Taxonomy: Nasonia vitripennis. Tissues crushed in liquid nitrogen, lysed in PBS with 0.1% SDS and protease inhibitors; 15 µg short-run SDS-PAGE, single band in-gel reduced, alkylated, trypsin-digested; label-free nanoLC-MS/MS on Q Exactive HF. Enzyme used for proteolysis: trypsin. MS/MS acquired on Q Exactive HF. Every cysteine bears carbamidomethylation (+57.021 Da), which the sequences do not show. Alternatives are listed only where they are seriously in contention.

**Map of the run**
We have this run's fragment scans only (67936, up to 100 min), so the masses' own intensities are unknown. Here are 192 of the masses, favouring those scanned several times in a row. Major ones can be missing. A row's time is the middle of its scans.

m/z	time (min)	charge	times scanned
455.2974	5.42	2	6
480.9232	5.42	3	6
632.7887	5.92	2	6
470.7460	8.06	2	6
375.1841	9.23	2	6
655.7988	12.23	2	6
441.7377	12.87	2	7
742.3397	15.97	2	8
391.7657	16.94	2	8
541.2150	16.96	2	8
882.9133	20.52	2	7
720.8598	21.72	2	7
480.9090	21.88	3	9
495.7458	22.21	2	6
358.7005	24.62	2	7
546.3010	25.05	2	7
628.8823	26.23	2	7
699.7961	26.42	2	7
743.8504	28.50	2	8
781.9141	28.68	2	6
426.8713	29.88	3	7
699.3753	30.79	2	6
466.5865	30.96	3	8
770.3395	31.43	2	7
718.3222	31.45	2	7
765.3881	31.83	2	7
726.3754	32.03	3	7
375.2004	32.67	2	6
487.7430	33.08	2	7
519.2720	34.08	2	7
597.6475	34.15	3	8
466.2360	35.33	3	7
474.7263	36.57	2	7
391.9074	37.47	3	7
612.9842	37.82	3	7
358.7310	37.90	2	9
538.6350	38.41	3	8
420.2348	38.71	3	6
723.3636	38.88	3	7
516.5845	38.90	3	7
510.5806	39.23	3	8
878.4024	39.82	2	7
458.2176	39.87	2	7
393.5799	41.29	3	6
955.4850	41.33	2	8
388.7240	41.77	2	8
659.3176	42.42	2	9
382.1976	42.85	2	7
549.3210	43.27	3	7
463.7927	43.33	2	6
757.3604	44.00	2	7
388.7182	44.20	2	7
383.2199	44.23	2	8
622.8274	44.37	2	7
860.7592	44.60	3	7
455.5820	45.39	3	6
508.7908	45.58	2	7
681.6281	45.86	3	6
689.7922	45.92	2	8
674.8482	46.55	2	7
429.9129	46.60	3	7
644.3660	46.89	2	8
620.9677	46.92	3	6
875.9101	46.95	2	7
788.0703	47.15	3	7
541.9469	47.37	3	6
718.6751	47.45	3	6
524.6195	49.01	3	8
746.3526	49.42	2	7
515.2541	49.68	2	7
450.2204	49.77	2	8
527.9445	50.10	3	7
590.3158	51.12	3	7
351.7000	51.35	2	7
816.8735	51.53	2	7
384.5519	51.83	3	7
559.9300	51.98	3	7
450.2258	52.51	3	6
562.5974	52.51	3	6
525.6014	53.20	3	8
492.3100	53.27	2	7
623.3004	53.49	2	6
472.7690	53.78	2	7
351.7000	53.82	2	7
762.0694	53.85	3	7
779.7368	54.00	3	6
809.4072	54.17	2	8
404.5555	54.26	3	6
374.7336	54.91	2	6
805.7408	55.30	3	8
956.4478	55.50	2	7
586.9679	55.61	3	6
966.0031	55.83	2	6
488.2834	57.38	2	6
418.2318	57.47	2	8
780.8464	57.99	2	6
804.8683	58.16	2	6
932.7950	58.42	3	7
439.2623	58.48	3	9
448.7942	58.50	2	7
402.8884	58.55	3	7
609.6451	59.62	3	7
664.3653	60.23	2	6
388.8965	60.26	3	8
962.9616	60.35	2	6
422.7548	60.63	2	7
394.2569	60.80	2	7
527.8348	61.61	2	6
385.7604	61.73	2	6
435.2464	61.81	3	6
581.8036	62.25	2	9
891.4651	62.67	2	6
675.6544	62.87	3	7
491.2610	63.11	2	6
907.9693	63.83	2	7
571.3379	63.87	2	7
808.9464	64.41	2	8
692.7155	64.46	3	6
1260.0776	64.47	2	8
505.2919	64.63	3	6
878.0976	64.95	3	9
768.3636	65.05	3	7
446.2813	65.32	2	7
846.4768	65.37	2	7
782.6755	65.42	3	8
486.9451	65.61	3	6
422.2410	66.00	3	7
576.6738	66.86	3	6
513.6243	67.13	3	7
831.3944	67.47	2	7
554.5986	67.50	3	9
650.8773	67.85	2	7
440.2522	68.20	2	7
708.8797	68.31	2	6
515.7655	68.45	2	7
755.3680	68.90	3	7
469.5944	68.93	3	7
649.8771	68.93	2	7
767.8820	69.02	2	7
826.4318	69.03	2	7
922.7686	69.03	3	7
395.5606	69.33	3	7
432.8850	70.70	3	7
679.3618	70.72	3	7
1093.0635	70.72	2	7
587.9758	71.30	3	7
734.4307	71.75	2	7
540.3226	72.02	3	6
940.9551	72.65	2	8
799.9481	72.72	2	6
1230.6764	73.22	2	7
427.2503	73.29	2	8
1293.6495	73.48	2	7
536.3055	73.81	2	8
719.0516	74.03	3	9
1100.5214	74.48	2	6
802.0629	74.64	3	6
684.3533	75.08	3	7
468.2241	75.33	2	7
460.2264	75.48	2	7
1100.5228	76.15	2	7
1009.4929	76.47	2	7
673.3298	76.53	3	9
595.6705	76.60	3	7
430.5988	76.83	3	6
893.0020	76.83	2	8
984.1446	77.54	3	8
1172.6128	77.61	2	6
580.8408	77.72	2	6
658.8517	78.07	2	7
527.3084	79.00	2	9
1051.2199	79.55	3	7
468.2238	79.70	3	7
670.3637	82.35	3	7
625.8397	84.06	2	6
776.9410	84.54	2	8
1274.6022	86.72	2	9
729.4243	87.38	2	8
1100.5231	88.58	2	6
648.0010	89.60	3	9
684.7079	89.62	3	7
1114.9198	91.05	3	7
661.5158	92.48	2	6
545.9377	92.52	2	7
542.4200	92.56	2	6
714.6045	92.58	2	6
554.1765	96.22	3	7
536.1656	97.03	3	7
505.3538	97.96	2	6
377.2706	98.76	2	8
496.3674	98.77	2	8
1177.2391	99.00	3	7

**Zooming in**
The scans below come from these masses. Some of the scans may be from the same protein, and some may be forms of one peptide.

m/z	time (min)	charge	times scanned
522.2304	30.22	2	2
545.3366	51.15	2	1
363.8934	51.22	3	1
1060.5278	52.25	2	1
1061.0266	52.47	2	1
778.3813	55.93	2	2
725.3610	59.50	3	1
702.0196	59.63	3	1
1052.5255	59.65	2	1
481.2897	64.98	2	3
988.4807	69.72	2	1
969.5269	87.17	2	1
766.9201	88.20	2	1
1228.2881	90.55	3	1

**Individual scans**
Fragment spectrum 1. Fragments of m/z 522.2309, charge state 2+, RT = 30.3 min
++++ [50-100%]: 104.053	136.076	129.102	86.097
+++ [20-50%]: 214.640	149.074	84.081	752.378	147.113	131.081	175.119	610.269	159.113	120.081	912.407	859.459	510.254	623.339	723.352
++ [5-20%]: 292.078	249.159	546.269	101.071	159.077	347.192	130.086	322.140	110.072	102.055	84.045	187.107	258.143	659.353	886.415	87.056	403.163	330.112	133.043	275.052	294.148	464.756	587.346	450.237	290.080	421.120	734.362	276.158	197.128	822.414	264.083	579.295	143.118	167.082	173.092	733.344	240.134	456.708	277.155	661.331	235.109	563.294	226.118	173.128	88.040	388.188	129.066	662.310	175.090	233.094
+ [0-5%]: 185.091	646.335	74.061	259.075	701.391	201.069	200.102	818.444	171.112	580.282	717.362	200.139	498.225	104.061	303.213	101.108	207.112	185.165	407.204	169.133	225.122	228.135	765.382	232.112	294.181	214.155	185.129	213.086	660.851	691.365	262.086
Candidate: MCEIYAEK (99%)
Ion assignments: 84.045 -> imm. E-H2O | 84.081 -> imm. K-NH3 | 86.097 -> imm. L/I | 101.108 -> imm. K | 102.055 -> imm. E | 104.053 -> imm. M | 129.102 -> y1-H2O | 130.086 -> y1-NH3 | 133.043 -> imm. C(cam) | 136.076 -> imm. Y | 147.113 -> y1 | 258.143 -> y2-H2O | 264.083 -> a2 | 276.158 -> y2 | 292.078 -> b2 | 347.192 -> y3 | 403.163 -> int(CEI) | 421.120 -> b3 | 456.708 -> y7++ | 510.254 -> y4 | 623.339 -> y5 | 734.362 -> y6-H2O | 752.378 -> y6 | 912.407 -> y7
Probably co-isolated: SAYLCGVM[Oxidation]K, charge 2, m/z 522.75; its peaks: 159.077 -> b2 | 294.148 -> y2 | 322.140 -> b3 | 450.237 -> y4 | 610.269 -> y5 | 723.352 -> y6 | 886.415 -> y7

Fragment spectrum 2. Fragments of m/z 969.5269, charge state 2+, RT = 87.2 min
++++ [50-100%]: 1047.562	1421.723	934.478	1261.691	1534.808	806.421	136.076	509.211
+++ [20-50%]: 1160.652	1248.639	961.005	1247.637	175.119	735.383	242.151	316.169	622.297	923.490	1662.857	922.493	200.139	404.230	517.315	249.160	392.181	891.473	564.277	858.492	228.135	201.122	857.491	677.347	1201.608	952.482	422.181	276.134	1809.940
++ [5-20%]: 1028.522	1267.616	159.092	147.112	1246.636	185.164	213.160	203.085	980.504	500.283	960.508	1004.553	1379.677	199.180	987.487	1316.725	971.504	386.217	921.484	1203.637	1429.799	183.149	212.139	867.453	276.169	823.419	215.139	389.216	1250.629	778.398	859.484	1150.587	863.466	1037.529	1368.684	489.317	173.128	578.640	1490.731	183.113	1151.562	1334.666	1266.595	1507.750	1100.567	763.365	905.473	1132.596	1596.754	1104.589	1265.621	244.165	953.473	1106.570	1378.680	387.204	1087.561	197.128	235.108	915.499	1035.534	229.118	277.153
Candidate: KFQLCTILQALLSSCR (90%)
Ion assignments: 173.128 -> int(LS-CO) | 175.119 -> y1 | 183.113 -> int(LS-H2O) | 197.128 -> int(TI-H2O) | 201.122 -> int(LS) | 215.139 -> int(TI) | 242.151 -> int(QL) | 276.134 -> int(FQ) | 276.169 -> b2 | 386.217 -> b3-H2O | 387.204 -> b3-NH3 | 389.216 -> int(FQL) | 404.230 -> b3 | 422.181 -> y3 | 489.317 -> a4 | 500.283 -> b4-NH3 | 509.211 -> y4 | 517.315 -> b4 | 622.297 -> y5 | 677.347 -> b5 | 735.383 -> y6 | 778.398 -> b6 | 806.421 -> y7 | 823.419 -> y14-NH3++ | 891.473 -> b7 | 905.473 -> y15++ | 934.478 -> y8 | 960.508 -> precursor-H2O++ | 961.005 -> precursor-NH3++ | 1004.553 -> b8 | 1047.562 -> y9 | 1160.652 -> y10 | 1203.637 -> b10 | 1261.691 -> y11 | 1316.725 -> b11 | 1421.723 -> y12 | 1429.799 -> b12 | 1534.808 -> y13 | 1662.857 -> y14 | 1809.940 -> y15

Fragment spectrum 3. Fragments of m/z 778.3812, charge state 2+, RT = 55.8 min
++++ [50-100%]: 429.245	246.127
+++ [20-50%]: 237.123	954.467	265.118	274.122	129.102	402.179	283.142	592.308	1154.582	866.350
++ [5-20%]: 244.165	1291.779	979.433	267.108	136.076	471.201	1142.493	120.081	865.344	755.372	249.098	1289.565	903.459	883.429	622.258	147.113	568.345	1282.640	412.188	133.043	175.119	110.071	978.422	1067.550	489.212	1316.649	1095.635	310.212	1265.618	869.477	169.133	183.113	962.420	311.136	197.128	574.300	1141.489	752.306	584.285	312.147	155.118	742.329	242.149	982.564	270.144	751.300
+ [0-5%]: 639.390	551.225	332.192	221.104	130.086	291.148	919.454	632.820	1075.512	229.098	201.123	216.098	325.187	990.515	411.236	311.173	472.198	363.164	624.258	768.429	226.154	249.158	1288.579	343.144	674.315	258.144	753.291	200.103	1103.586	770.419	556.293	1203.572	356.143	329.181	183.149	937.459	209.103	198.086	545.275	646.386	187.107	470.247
Candidate: CLQSIAQYYPGQK (99%)
Ion assignments: 129.102 -> y1-H2O | 130.086 -> y1-NH3 | 133.043 -> a1 | 136.076 -> imm. Y | 147.113 -> y1 | 183.113 -> int(SI-H2O) | 198.086 -> int(QS-H2O) | 200.103 -> int(AQ) | 201.123 -> int(SI) | 216.098 -> int(QS) | 242.149 -> int(LQ) | 246.127 -> a2 | 258.144 -> y2-NH3 | 274.122 -> b2 | 283.142 -> int(PGQ) | 311.173 -> int(LQS-H2O) | 329.181 -> int(LQS) | 332.192 -> y3 | 363.164 -> int(AQY) | 402.179 -> b3 | 411.236 -> y4-H2O | 429.245 -> y4 | 471.201 -> b4-H2O | 489.212 -> b4 | 584.285 -> b5-H2O | 592.308 -> y5 | 632.820 -> y11-H2O++ | 755.372 -> y6 | 883.429 -> y7 | 954.467 -> y8 | 1067.550 -> y9 | 1154.582 -> y10 | 1265.618 -> y11-NH3 | 1282.640 -> y11
Probably co-isolated: TYFYLNEASCER, charge 2, m/z 776.84; its peaks: 175.119 -> y1 | 265.118 -> b2 | 412.188 -> b3 | 551.225 -> y4 | 622.258 -> y5 | 751.300 -> y6 | 865.344 -> y7 | 1141.489 -> y9

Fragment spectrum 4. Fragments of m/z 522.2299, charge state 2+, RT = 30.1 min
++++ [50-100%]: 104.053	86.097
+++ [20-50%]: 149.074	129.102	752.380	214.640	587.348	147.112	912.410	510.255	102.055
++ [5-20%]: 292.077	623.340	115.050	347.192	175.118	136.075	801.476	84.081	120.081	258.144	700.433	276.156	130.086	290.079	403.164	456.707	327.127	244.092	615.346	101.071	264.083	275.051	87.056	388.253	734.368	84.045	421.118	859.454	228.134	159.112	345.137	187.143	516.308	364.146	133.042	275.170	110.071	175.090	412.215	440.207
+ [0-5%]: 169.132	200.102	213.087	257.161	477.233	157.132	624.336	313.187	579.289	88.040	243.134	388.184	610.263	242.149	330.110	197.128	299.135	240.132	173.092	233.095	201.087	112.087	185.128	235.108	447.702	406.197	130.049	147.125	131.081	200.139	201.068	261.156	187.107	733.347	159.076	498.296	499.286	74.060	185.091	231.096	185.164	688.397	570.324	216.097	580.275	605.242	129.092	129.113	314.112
The same precursor as scan 1 and at about the same time. Recurring here: that scan's y1, y2, y3, y4, y5, y6, y7 and y7++.
Candidate: MCEIYAEK (99%)
Ion assignments: 84.045 -> imm. E-H2O | 84.081 -> imm. K-NH3 | 86.097 -> imm. L/I | 102.055 -> imm. E | 104.053 -> imm. M | 129.102 -> y1-H2O | 130.086 -> y1-NH3 | 133.042 -> imm. C(cam) | 136.075 -> imm. Y | 147.112 -> y1 | 173.092 -> int(AE-CO) | 201.087 -> int(AE) | 235.108 -> int(YA) | 243.134 -> int(EI) | 258.144 -> y2-H2O | 264.083 -> a2 | 276.156 -> y2 | 290.079 -> int(CE) | 292.077 -> b2 | 347.192 -> y3 | 364.146 -> int(YAE) | 388.184 -> int(EIY-H2O) | 403.164 -> int(CEI) | 406.197 -> int(EIY) | 421.118 -> b3 | 447.702 -> y7-H2O++ | 456.707 -> y7++ | 477.233 -> int(EIYA) | 510.255 -> y4 | 623.340 -> y5 | 734.368 -> y6-H2O | 752.380 -> y6 | 912.410 -> y7
Probably co-isolated: GGETIAQLQK, charge 2, m/z 522.79; its peaks: 115.050 -> b2 | 244.092 -> b3 | 275.170 -> y2 | 345.137 -> b4 | 388.253 -> y3 | 587.348 -> y5 | 700.433 -> y6 | 801.476 -> y7

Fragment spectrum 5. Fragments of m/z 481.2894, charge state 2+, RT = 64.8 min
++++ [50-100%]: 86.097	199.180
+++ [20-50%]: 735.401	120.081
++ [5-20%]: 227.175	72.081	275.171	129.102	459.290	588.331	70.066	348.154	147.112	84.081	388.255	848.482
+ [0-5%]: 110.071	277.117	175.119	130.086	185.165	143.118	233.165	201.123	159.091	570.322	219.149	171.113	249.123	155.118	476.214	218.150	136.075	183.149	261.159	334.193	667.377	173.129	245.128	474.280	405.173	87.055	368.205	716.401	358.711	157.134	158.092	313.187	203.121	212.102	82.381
Candidate: LLFEAIGAK (99%)
Ion assignments: 84.081 -> imm. K-NH3 | 86.097 -> imm. L/I | 120.081 -> imm. F | 129.102 -> y1-H2O | 130.086 -> y1-NH3 | 143.118 -> int(IG-CO) | 147.112 -> y1 | 171.113 -> int(IG) | 199.180 -> a2 | 201.123 -> y2-NH3 | 218.150 -> y2 | 227.175 -> b2 | 233.165 -> int(LF-CO) | 249.123 -> int(FE-CO) | 261.159 -> int(LF) | 275.171 -> y3 | 277.117 -> int(FE) | 313.187 -> int(AIGA) | 348.154 -> int(FEA) | 368.205 -> y7++ | 388.255 -> y4 | 459.290 -> y5 | 570.322 -> y6-H2O | 588.331 -> y6 | 735.401 -> y7 | 848.482 -> y8

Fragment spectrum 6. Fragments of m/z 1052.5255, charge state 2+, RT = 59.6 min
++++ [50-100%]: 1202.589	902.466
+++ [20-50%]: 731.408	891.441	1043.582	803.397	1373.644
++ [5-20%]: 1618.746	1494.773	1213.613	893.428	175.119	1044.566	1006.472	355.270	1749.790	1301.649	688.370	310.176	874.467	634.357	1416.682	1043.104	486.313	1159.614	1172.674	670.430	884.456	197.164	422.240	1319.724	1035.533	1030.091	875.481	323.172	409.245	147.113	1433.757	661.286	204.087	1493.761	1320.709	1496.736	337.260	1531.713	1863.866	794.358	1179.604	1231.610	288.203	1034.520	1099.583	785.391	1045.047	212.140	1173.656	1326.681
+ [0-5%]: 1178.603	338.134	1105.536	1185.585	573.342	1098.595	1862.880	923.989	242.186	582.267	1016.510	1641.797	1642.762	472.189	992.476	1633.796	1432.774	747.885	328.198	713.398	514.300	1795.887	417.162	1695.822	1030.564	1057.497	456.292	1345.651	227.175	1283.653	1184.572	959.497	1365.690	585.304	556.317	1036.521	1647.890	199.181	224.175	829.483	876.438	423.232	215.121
Candidate: KLLMSDDVPVDCPPQVYK (99%)
Ion assignments: 147.113 -> y1 | 199.181 -> int(LL-CO) | 224.175 -> b2-H2O | 227.175 -> int(LL) | 242.186 -> b2 | 310.176 -> y2 | 323.172 -> int(PPQ) | 337.260 -> b3-H2O | 355.270 -> b3 | 409.245 -> y3 | 417.162 -> int(SDDV) | 422.240 -> int(PPQV) | 472.189 -> int(PVDC) | 486.313 -> b4 | 556.317 -> b5-NH3 | 573.342 -> b5 | 585.304 -> int(PPQVY) | 634.357 -> y5 | 688.370 -> b6 | 731.408 -> y6 | 785.391 -> b7-H2O | 803.397 -> b7 | 874.467 -> a8 | 884.456 -> b8-H2O | 891.441 -> y7 | 902.466 -> b8 | 1006.472 -> y8 | 1098.595 -> b10 | 1105.536 -> y9 | 1184.572 -> y10-H2O | 1202.589 -> y10 | 1213.613 -> b11 | 1283.653 -> y11-H2O | 1301.649 -> y11 | 1345.651 -> a12 | 1373.644 -> b12 | 1416.682 -> y12 | 1531.713 -> y13 | 1618.746 -> y14 | 1695.822 -> b15 | 1749.790 -> y15 | 1862.880 -> y16

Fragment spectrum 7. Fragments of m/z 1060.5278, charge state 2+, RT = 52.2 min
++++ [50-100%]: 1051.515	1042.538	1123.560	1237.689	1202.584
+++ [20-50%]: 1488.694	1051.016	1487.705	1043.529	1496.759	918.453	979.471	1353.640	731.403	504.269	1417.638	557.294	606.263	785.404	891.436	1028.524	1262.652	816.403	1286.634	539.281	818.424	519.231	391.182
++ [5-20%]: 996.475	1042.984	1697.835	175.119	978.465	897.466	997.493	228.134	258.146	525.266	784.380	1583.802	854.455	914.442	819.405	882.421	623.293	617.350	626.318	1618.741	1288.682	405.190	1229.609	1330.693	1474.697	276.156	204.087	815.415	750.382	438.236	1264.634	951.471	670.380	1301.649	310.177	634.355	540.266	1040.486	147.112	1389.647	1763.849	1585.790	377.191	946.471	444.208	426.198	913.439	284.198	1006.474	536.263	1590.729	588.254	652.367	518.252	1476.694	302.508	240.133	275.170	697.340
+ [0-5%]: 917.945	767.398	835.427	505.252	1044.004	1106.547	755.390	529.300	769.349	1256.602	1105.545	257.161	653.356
Against scan 6, the neutral mass is about 16.00 Da heavier. Shared peaks include scan 6's y5, y6, y7, y8, y9, y10, y11 and y14. Shifted by that mass: scan 6's b7 to 819.405, b8 to 918.453, b11 to 1229.609, b12 to 1389.647.
Candidate: KLLM[Oxidation]SDDVPVDCPPQVYK (98%)
Ion assignments: 147.112 -> y1 | 310.177 -> y2 | 634.355 -> y5 | 731.403 -> y6 | 755.390 -> b7-CH4SO | 819.405 -> b7 | 891.436 -> y7 | 918.453 -> b8 | 978.465 -> b17-H2O++ | 996.475 -> y17++ | 997.493 -> b9-H2O | 1006.474 -> y8 | 1028.524 -> precursor-CH4SO++ | 1051.515 -> precursor-H2O++ | 1105.545 -> y9 | 1106.547 -> y9 isotope | 1202.584 -> y10 | 1229.609 -> b11 | 1301.649 -> y11 | 1389.647 -> b12 | 1618.741 -> y14
Probably co-isolated: QVGHNSPLYPLESATSYQK, charge 2, m/z 1060.03; its peaks: 228.134 -> b2 | 275.170 -> y2 | 438.236 -> y3 | 525.266 -> y4 | 623.293 -> b6 | 626.318 -> y5 | 784.380 -> y7 | 1123.560 -> y10 | 1496.759 -> y13 | 1583.802 -> y14 | 1697.835 -> y15

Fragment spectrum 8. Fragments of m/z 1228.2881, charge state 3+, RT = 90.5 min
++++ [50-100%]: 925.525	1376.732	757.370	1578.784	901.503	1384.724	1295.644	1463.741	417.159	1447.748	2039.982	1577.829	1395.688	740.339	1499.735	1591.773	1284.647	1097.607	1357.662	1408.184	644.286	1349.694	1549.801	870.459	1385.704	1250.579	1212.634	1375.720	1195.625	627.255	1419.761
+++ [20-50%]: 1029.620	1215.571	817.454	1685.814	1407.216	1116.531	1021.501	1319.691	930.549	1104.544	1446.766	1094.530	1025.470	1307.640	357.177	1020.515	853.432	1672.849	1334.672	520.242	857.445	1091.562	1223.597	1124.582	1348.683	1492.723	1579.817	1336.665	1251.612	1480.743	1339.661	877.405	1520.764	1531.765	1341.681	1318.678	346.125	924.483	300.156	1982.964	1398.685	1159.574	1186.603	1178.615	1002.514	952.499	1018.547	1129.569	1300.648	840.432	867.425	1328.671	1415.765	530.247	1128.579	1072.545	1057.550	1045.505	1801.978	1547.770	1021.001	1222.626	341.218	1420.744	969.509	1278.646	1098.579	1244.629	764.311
Candidate: TDEALNILVTLANQFGPEAWDATDTAPFHAIVNK (90%)
Ion assignments: 341.218 -> int(LNI) | 346.125 -> b3 | 417.159 -> b4 | 530.247 -> b5 | 627.255 -> b6-NH3 | 644.286 -> b6 | 740.339 -> b7-NH3 | 757.370 -> b7 | 853.432 -> b8-NH3 | 870.459 -> b8 | 925.525 -> y8 | 952.499 -> b9-NH3 | 969.509 -> b9 | 1097.607 -> y10 | 1195.625 -> y11-NH3 | 1212.634 -> y11 | 1222.626 -> precursor-NH3+++ | 1250.579 -> y23++ | 1357.662 -> y25++ | 1384.724 -> y13 | 1398.685 -> y26-NH3++ | 1407.216 -> y26++ | 1463.741 -> y27++ | 1499.735 -> y14 | 1685.814 -> y15 | 1982.964 -> y18 | 2039.982 -> y19

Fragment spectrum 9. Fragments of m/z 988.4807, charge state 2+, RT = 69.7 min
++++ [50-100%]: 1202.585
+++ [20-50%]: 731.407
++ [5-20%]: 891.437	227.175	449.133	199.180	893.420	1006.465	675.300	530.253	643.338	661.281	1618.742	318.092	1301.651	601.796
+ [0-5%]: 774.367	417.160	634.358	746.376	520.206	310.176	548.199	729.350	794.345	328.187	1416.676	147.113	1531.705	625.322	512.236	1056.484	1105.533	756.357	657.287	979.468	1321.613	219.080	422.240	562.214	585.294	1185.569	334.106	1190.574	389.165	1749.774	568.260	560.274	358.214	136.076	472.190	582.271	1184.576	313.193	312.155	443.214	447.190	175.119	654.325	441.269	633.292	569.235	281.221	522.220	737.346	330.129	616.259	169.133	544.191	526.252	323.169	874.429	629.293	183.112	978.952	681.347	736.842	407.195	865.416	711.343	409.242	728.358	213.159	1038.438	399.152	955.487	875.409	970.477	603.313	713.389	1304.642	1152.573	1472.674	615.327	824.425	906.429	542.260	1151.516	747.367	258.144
Against scan 6, the neutral mass is about 128.09 Da lighter. Shared peaks include that scan's y8, y9, y10, y11, y12, y13, y14 and y15. Moved by the same mass: scan 6's b3 to 227.175 (b2 here), b4 to 358.214 (b3 here), b6 to 560.274 (b5 here), b7 to 675.300 (b6 here), b8 to 774.367 (b7 here).
Candidate: LLMSDDVPVDCPPQVYK (99%)
Ion assignments: 136.076 -> imm. Y | 147.113 -> y1 | 199.180 -> a2 | 219.080 -> int(MS) | 227.175 -> b2 | 310.176 -> y2 | 312.155 -> int(DVP) | 318.092 -> int(SDD) | 323.169 -> int(PPQ) | 330.129 -> int(DDV) | 334.106 -> int(MSD) | 358.214 -> b3 | 409.242 -> y3 | 417.160 -> int(SDDV) | 422.240 -> int(PPQV) | 447.190 -> int(LMSD) | 449.133 -> int(MSDD) | 542.260 -> b5-H2O | 560.274 -> b5 | 569.235 -> int(PVDCP) | 601.796 -> y10++ | 634.358 -> y5 | 657.287 -> b6-H2O | 675.300 -> b6 | 731.407 -> y6 | 746.376 -> a7 | 756.357 -> b7-H2O | 774.367 -> b7 | 891.437 -> y7 | 979.468 -> precursor-H2O++ | 1006.465 -> y8 | 1105.533 -> y9 | 1184.576 -> y10-H2O | 1185.569 -> y10-NH3 | 1202.585 -> y10 | 1301.651 -> y11 | 1416.676 -> y12 | 1531.705 -> y13 | 1618.742 -> y14 | 1749.774 -> y15

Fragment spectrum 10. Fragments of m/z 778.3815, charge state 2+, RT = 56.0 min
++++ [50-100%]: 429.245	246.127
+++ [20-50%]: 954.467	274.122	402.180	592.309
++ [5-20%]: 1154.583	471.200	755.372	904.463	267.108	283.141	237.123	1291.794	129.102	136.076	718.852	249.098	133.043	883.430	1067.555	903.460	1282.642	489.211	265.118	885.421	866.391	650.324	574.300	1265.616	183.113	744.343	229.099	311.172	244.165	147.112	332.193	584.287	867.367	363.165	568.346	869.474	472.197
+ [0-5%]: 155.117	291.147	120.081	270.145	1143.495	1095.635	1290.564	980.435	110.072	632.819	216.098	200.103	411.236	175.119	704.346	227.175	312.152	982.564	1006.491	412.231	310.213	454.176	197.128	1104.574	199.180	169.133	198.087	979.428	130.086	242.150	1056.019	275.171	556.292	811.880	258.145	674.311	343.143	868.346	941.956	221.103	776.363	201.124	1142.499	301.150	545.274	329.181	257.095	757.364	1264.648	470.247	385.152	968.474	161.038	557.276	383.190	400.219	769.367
The same precursor as scan 3 and at about the same time. Shared peaks include scan 3's y4, y5, y6, y7, y8, y9, y10 and y11.
Candidate: CLQSIAQYYPGQK (99%)
Ion assignments: 129.102 -> y1-H2O | 130.086 -> y1-NH3 | 133.043 -> a1 | 136.076 -> imm. Y | 147.112 -> y1 | 183.113 -> int(SI-H2O) | 198.087 -> int(QS-H2O) | 200.103 -> int(AQ) | 201.124 -> int(SI) | 216.098 -> int(QS) | 242.150 -> int(LQ) | 246.127 -> a2 | 258.145 -> y2-NH3 | 274.122 -> b2 | 275.171 -> y2 | 283.141 -> int(PGQ) | 311.172 -> int(LQS-H2O) | 329.181 -> int(LQS) | 332.193 -> y3 | 363.165 -> int(AQY) | 385.152 -> b3-NH3 | 400.219 -> int(QSIA) | 402.180 -> b3 | 411.236 -> y4-H2O | 429.245 -> y4 | 471.200 -> b4-H2O | 489.211 -> b4 | 584.287 -> b5-H2O | 592.309 -> y5 | 632.819 -> y11-H2O++ | 755.372 -> y6 | 883.430 -> y7 | 954.467 -> y8 | 1067.555 -> y9 | 1154.583 -> y10 | 1265.616 -> y11-NH3 | 1282.642 -> y11

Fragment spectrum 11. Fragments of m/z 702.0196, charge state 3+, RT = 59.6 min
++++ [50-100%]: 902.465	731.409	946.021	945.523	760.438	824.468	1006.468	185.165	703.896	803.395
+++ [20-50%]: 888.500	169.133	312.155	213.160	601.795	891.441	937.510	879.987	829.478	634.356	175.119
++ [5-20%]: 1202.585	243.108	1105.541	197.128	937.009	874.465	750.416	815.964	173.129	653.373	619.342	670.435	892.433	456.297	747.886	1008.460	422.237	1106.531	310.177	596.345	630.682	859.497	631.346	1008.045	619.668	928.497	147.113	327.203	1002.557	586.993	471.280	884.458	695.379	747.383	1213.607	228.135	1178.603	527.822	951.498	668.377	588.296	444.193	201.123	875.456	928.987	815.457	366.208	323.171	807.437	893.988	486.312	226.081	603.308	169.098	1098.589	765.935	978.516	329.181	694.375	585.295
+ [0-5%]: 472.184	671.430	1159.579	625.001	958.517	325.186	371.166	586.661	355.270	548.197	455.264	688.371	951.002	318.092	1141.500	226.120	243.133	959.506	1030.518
Same neutral mass as scan 6, in a different charge state and at about the same time. Recurring here: scan 6's y1, y2, y5, y6, y7, y8, y9 and y10.
Candidate: KLLMSDDVPVDCPPQVYK (99%)
Ion assignments: 147.113 -> y1 | 169.133 -> b3-H2O++ | 310.177 -> y2 | 312.155 -> int(DVP) | 318.092 -> int(SDD) | 323.171 -> int(PPQ) | 325.186 -> int(PQV) | 355.270 -> b3 | 366.208 -> y6++ | 422.237 -> int(PPQV) | 472.184 -> int(PVDC) | 486.312 -> b4 | 601.795 -> y10++ | 634.356 -> y5 | 688.371 -> b6 | 731.409 -> y6 | 803.395 -> b7 | 874.465 -> a8 | 884.458 -> b8-H2O | 891.441 -> y7 | 902.465 -> b8 | 1006.468 -> y8 | 1098.589 -> b10 | 1105.541 -> y9 | 1202.585 -> y10 | 1213.607 -> b11

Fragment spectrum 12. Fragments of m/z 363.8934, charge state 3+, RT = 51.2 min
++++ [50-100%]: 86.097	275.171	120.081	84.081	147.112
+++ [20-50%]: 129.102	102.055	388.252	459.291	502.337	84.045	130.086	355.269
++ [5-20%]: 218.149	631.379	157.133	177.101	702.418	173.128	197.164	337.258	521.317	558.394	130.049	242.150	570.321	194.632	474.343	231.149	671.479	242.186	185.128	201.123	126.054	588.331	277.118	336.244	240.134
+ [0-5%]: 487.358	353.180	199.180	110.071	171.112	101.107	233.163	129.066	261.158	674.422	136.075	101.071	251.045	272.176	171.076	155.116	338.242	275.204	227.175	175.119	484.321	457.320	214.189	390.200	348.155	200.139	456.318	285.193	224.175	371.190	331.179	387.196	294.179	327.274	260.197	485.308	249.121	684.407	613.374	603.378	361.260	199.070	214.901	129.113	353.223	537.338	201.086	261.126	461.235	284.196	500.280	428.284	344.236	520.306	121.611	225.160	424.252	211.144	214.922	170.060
Against scan 5, this peptide measures about 128.09 Da heavier. Shared peaks include scan 5's y1, y2, y3, y4, y5 and y6. Shifted by that mass: scan 5's b2 to 355.269 (b3 here).
Candidate: KLLFEAIGAK (99%)
Ion assignments: 84.045 -> imm. E-H2O | 84.081 -> imm. K-NH3 | 86.097 -> imm. L/I | 101.071 -> int(GA-CO) | 101.107 -> a1 | 102.055 -> imm. E | 120.081 -> imm. F | 129.066 -> int(GA) | 129.102 -> y1-H2O | 130.086 -> y1-NH3 | 147.112 -> y1 | 157.133 -> int(AI-CO) | 171.112 -> int(IG) | 185.128 -> int(AI) | 194.632 -> y4++ | 199.180 -> int(LL-CO) | 200.139 -> y2-H2O | 201.086 -> int(EA) | 201.123 -> y2-NH3 | 214.189 -> a2 | 218.149 -> y2 | 224.175 -> b2-H2O | 225.160 -> b2-NH3 | 227.175 -> int(LL) | 233.163 -> int(LF-CO) | 242.150 -> int(AIG) | 242.186 -> b2 | 249.121 -> int(FE-CO) | 261.158 -> int(LF) | 275.171 -> y3 | 277.118 -> int(FE) | 327.274 -> a3 | 337.258 -> b3-H2O | 338.242 -> b3-NH3 | 348.155 -> int(FEA) | 355.269 -> b3 | 371.190 -> int(EAIG) | 388.252 -> y4 | 390.200 -> int(LFE) | 459.291 -> y5 | 461.235 -> int(LFEA) | 474.343 -> a4 | 485.308 -> b4-NH3 | 502.337 -> b4 | 570.321 -> y6-H2O | 588.331 -> y6 | 613.374 -> b5-H2O | 631.379 -> b5 | 674.422 -> a6 | 684.407 -> b6-H2O | 702.418 -> b6

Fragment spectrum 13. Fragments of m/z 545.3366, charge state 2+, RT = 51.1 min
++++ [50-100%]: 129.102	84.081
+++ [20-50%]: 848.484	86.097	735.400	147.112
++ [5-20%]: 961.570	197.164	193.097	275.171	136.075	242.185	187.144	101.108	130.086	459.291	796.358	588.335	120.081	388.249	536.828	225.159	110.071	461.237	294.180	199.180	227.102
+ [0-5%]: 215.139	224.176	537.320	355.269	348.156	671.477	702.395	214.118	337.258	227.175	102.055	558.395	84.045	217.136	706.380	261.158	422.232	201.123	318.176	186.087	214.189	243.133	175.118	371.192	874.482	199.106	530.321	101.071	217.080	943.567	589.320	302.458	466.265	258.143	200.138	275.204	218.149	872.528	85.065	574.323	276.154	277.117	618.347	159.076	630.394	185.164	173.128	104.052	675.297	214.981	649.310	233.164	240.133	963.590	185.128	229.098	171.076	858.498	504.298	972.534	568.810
Same neutral mass as scan 12, in a different charge state and at about the same time. Shared peaks include scan 12's b2, b3, y1, y2, y3, y5 and y6.
Candidate: KLLFEAIGAK (99%)
Ion assignments: 84.045 -> imm. E-H2O | 84.081 -> imm. K-NH3 | 86.097 -> imm. L/I | 101.108 -> a1 | 102.055 -> imm. E | 120.081 -> imm. F | 129.102 -> y1-H2O | 130.086 -> y1-NH3 | 147.112 -> y1 | 185.128 -> int(AI) | 199.180 -> int(LL-CO) | 200.138 -> y2-H2O | 201.123 -> y2-NH3 | 214.189 -> a2 | 218.149 -> y2 | 224.176 -> b2-H2O | 225.159 -> b2-NH3 | 227.175 -> int(LL) | 233.164 -> int(LF-CO) | 242.185 -> b2 | 258.143 -> y3-NH3 | 261.158 -> int(LF) | 275.171 -> y3 | 277.117 -> int(FE) | 337.258 -> b3-H2O | 348.156 -> int(FEA) | 355.269 -> b3 | 371.192 -> int(EAIG) | 459.291 -> y5 | 461.237 -> int(LFEA) | 588.335 -> y6 | 735.400 -> y7 | 848.484 -> y8 | 872.528 -> b8 | 943.567 -> b9 | 961.570 -> y9

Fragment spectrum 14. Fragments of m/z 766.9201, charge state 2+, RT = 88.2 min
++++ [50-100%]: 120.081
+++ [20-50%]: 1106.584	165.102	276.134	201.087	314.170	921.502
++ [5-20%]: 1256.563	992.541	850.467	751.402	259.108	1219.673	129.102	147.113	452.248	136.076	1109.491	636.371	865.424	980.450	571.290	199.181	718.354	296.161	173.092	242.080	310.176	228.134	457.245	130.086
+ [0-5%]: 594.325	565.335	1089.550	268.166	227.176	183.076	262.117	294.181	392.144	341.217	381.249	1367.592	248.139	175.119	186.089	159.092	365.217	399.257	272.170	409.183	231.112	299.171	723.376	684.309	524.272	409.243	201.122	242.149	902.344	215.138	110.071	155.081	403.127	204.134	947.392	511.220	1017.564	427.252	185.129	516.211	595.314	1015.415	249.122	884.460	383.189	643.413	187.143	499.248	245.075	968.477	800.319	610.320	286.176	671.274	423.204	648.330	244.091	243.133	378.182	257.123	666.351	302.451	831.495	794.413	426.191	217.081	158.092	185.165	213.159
Candidate: EALINAAVDALSAFK (99%)
Ion assignments: 120.081 -> imm. F | 129.102 -> y1-H2O | 130.086 -> y1-NH3 | 147.113 -> y1 | 158.092 -> int(NA-CO) | 173.092 -> a2 | 183.076 -> b2-H2O | 185.129 -> int(AL) | 186.089 -> int(NA) | 199.181 -> int(LI-CO) | 201.087 -> b2 | 201.122 -> int(LS) | 227.176 -> int(LI) | 228.134 -> int(IN) | 242.149 -> int(AAV) | 257.123 -> int(NAA) | 286.176 -> a3 | 294.181 -> y2 | 296.161 -> b3-H2O | 299.171 -> int(INA) | 314.170 -> b3 | 341.217 -> int(LIN) | 365.217 -> y3 | 399.257 -> a4 | 409.243 -> b4-H2O | 427.252 -> b4 | 452.248 -> y4 | 524.272 -> b5-NH3 | 565.335 -> y5 | 594.325 -> b6-H2O | 595.314 -> b6-NH3 | 636.371 -> y6 | 666.351 -> b7-NH3 | 751.402 -> y7 | 850.467 -> y8 | 921.502 -> y9 | 992.541 -> y10 | 1089.550 -> y11-NH3 | 1106.584 -> y11 | 1219.673 -> y12
Probably co-isolated: FQFEDFFNFYK, charge 2, m/z 766.35; its peaks: 276.134 -> b2 | 310.176 -> y2 | 423.204 -> b3 | 457.245 -> y3 | 571.290 -> y4 | 718.354 -> y5 | 865.424 -> y6 | 980.450 -> y7 | 1109.491 -> y8 | 1256.563 -> y9

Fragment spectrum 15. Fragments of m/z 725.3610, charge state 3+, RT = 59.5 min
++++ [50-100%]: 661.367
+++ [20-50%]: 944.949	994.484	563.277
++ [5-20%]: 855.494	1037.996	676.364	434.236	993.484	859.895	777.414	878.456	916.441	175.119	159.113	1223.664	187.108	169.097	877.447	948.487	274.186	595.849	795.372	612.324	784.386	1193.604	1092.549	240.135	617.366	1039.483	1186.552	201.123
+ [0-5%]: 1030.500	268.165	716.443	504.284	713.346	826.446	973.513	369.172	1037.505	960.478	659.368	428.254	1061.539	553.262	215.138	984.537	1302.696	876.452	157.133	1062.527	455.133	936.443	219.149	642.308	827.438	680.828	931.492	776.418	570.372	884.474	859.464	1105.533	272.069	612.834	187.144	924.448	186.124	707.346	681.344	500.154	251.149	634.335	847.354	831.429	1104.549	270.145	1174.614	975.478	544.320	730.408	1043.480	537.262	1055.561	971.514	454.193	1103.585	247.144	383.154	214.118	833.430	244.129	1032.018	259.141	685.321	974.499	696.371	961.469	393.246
Candidate: VSVGLENDREDEDVLTEVR (99%)
Ion assignments: 159.113 -> a2 | 169.097 -> b2-H2O | 175.119 -> y1 | 187.108 -> b2 | 244.129 -> y4-NH3++ | 268.165 -> b3-H2O | 274.186 -> y2 | 504.284 -> y4 | 617.366 -> y5 | 680.828 -> y11++ | 681.344 -> b7-H2O | 716.443 -> y6 | 795.372 -> y13++ | 859.895 -> y14++ | 916.441 -> y15++ | 936.443 -> y16-NH3++ | 944.949 -> y16++ | 994.484 -> y17++ | 1037.996 -> y18++ | 1186.552 -> y10-H2O

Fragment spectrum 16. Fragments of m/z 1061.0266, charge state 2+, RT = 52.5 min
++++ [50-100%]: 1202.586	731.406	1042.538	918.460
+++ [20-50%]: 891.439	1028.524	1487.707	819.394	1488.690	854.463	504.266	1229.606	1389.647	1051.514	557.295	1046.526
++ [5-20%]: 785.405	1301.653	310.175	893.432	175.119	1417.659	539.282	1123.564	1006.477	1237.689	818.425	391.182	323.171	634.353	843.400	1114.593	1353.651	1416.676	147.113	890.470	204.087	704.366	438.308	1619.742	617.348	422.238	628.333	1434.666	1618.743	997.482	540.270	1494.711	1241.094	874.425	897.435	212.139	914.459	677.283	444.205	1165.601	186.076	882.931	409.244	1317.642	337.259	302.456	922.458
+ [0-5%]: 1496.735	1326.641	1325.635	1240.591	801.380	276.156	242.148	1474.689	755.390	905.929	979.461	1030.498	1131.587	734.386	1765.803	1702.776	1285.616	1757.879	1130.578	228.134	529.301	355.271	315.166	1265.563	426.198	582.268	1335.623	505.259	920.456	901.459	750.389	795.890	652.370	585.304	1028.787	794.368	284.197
Candidate: KLLM[Oxidation]SDDVPVDCPPQVYK with an M+1 precursor (99%)
Ion assignments: 147.113 -> y1 | 228.134 -> int(QV) | 310.175 -> y2 | 323.171 -> int(PPQ) | 337.259 -> b3-H2O | 355.271 -> b3 | 409.244 -> y3 | 422.238 -> int(PPQV) | 438.308 -> b4-CH4SO | 585.304 -> int(PPQVY) | 634.353 -> y5 | 704.366 -> b6 | 731.406 -> y6 | 755.390 -> b7-CH4SO | 801.380 -> b7-H2O | 819.394 -> b7 | 854.463 -> b8-CH4SO | 874.425 -> y7-NH3 | 890.470 -> a8 | 891.439 -> y7 | 897.435 -> b16-NH3++ | 905.929 -> b16++ | 918.460 -> b8 | 1006.477 -> y8 | 1028.524 -> precursor-CH4SO++ | 1051.514 -> precursor-H2O++ | 1114.593 -> b10 | 1202.586 -> y10 | 1229.606 -> b11 | 1301.653 -> y11 | 1325.635 -> b12-CH4SO | 1326.641 -> b12-CH4SO isotope | 1389.647 -> b12 | 1416.676 -> y12 | 1618.743 -> y14 | 1619.742 -> y14 isotope | 1765.803 -> y15

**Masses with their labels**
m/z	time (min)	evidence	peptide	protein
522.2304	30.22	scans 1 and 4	MCEIYAEK	Neurochondrin-like protein (A0A7M7M241)
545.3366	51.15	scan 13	KLLFEAIGAK	Neurochondrin-like protein (A0A7M7M241)
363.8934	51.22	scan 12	KLLFEAIGAK	Neurochondrin-like protein (A0A7M7M241)
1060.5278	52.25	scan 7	KLLM[Oxidation]SDDVPVDCPPQVYK	Neurochondrin-like protein (A0A7M7M241)
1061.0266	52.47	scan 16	KLLM[Oxidation]SDDVPVDCPPQVYK with an M+1 precursor	Neurochondrin-like protein (A0A7M7M241)
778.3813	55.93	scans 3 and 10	CLQSIAQYYPGQK	Neurochondrin-like protein (A0A7M7M241)
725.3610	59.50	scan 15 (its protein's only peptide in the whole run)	VSVGLENDREDEDVLTEVR	EGF-like domain-containing protein (A0A7M7QG94) (rests on one peptide)
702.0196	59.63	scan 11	KLLMSDDVPVDCPPQVYK	Neurochondrin-like protein (A0A7M7M241)
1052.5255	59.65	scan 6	KLLMSDDVPVDCPPQVYK	Neurochondrin-like protein (A0A7M7M241)
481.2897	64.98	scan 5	LLFEAIGAK	Neurochondrin-like protein (A0A7M7M241)
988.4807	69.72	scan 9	LLMSDDVPVDCPPQVYK	Neurochondrin-like protein (A0A7M7M241)
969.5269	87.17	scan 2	KFQLCTILQALLSSCR	Neurochondrin-like protein (A0A7M7M241)
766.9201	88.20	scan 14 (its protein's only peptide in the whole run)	EALINAAVDALSAFK	Protein transport protein Sec24A (A0A7M7GBE2) (rests on one peptide)
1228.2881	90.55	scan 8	TDEALNILVTLANQFGPEAWDATDTAPFHAIVNK	Neurochondrin-like protein (A0A7M7M241)

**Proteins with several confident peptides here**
- Scans 1, 2, 3, 4, 5, 6, 7, 8, 9, 10, 11, 12, 13 and 16: 8 peptides of Neurochondrin-like protein (103316962, A0A7M7M241). These scans cover residues 51-60, 64-81, 135-147, 158-165, 169-202 and 215-230 of its 748 residues.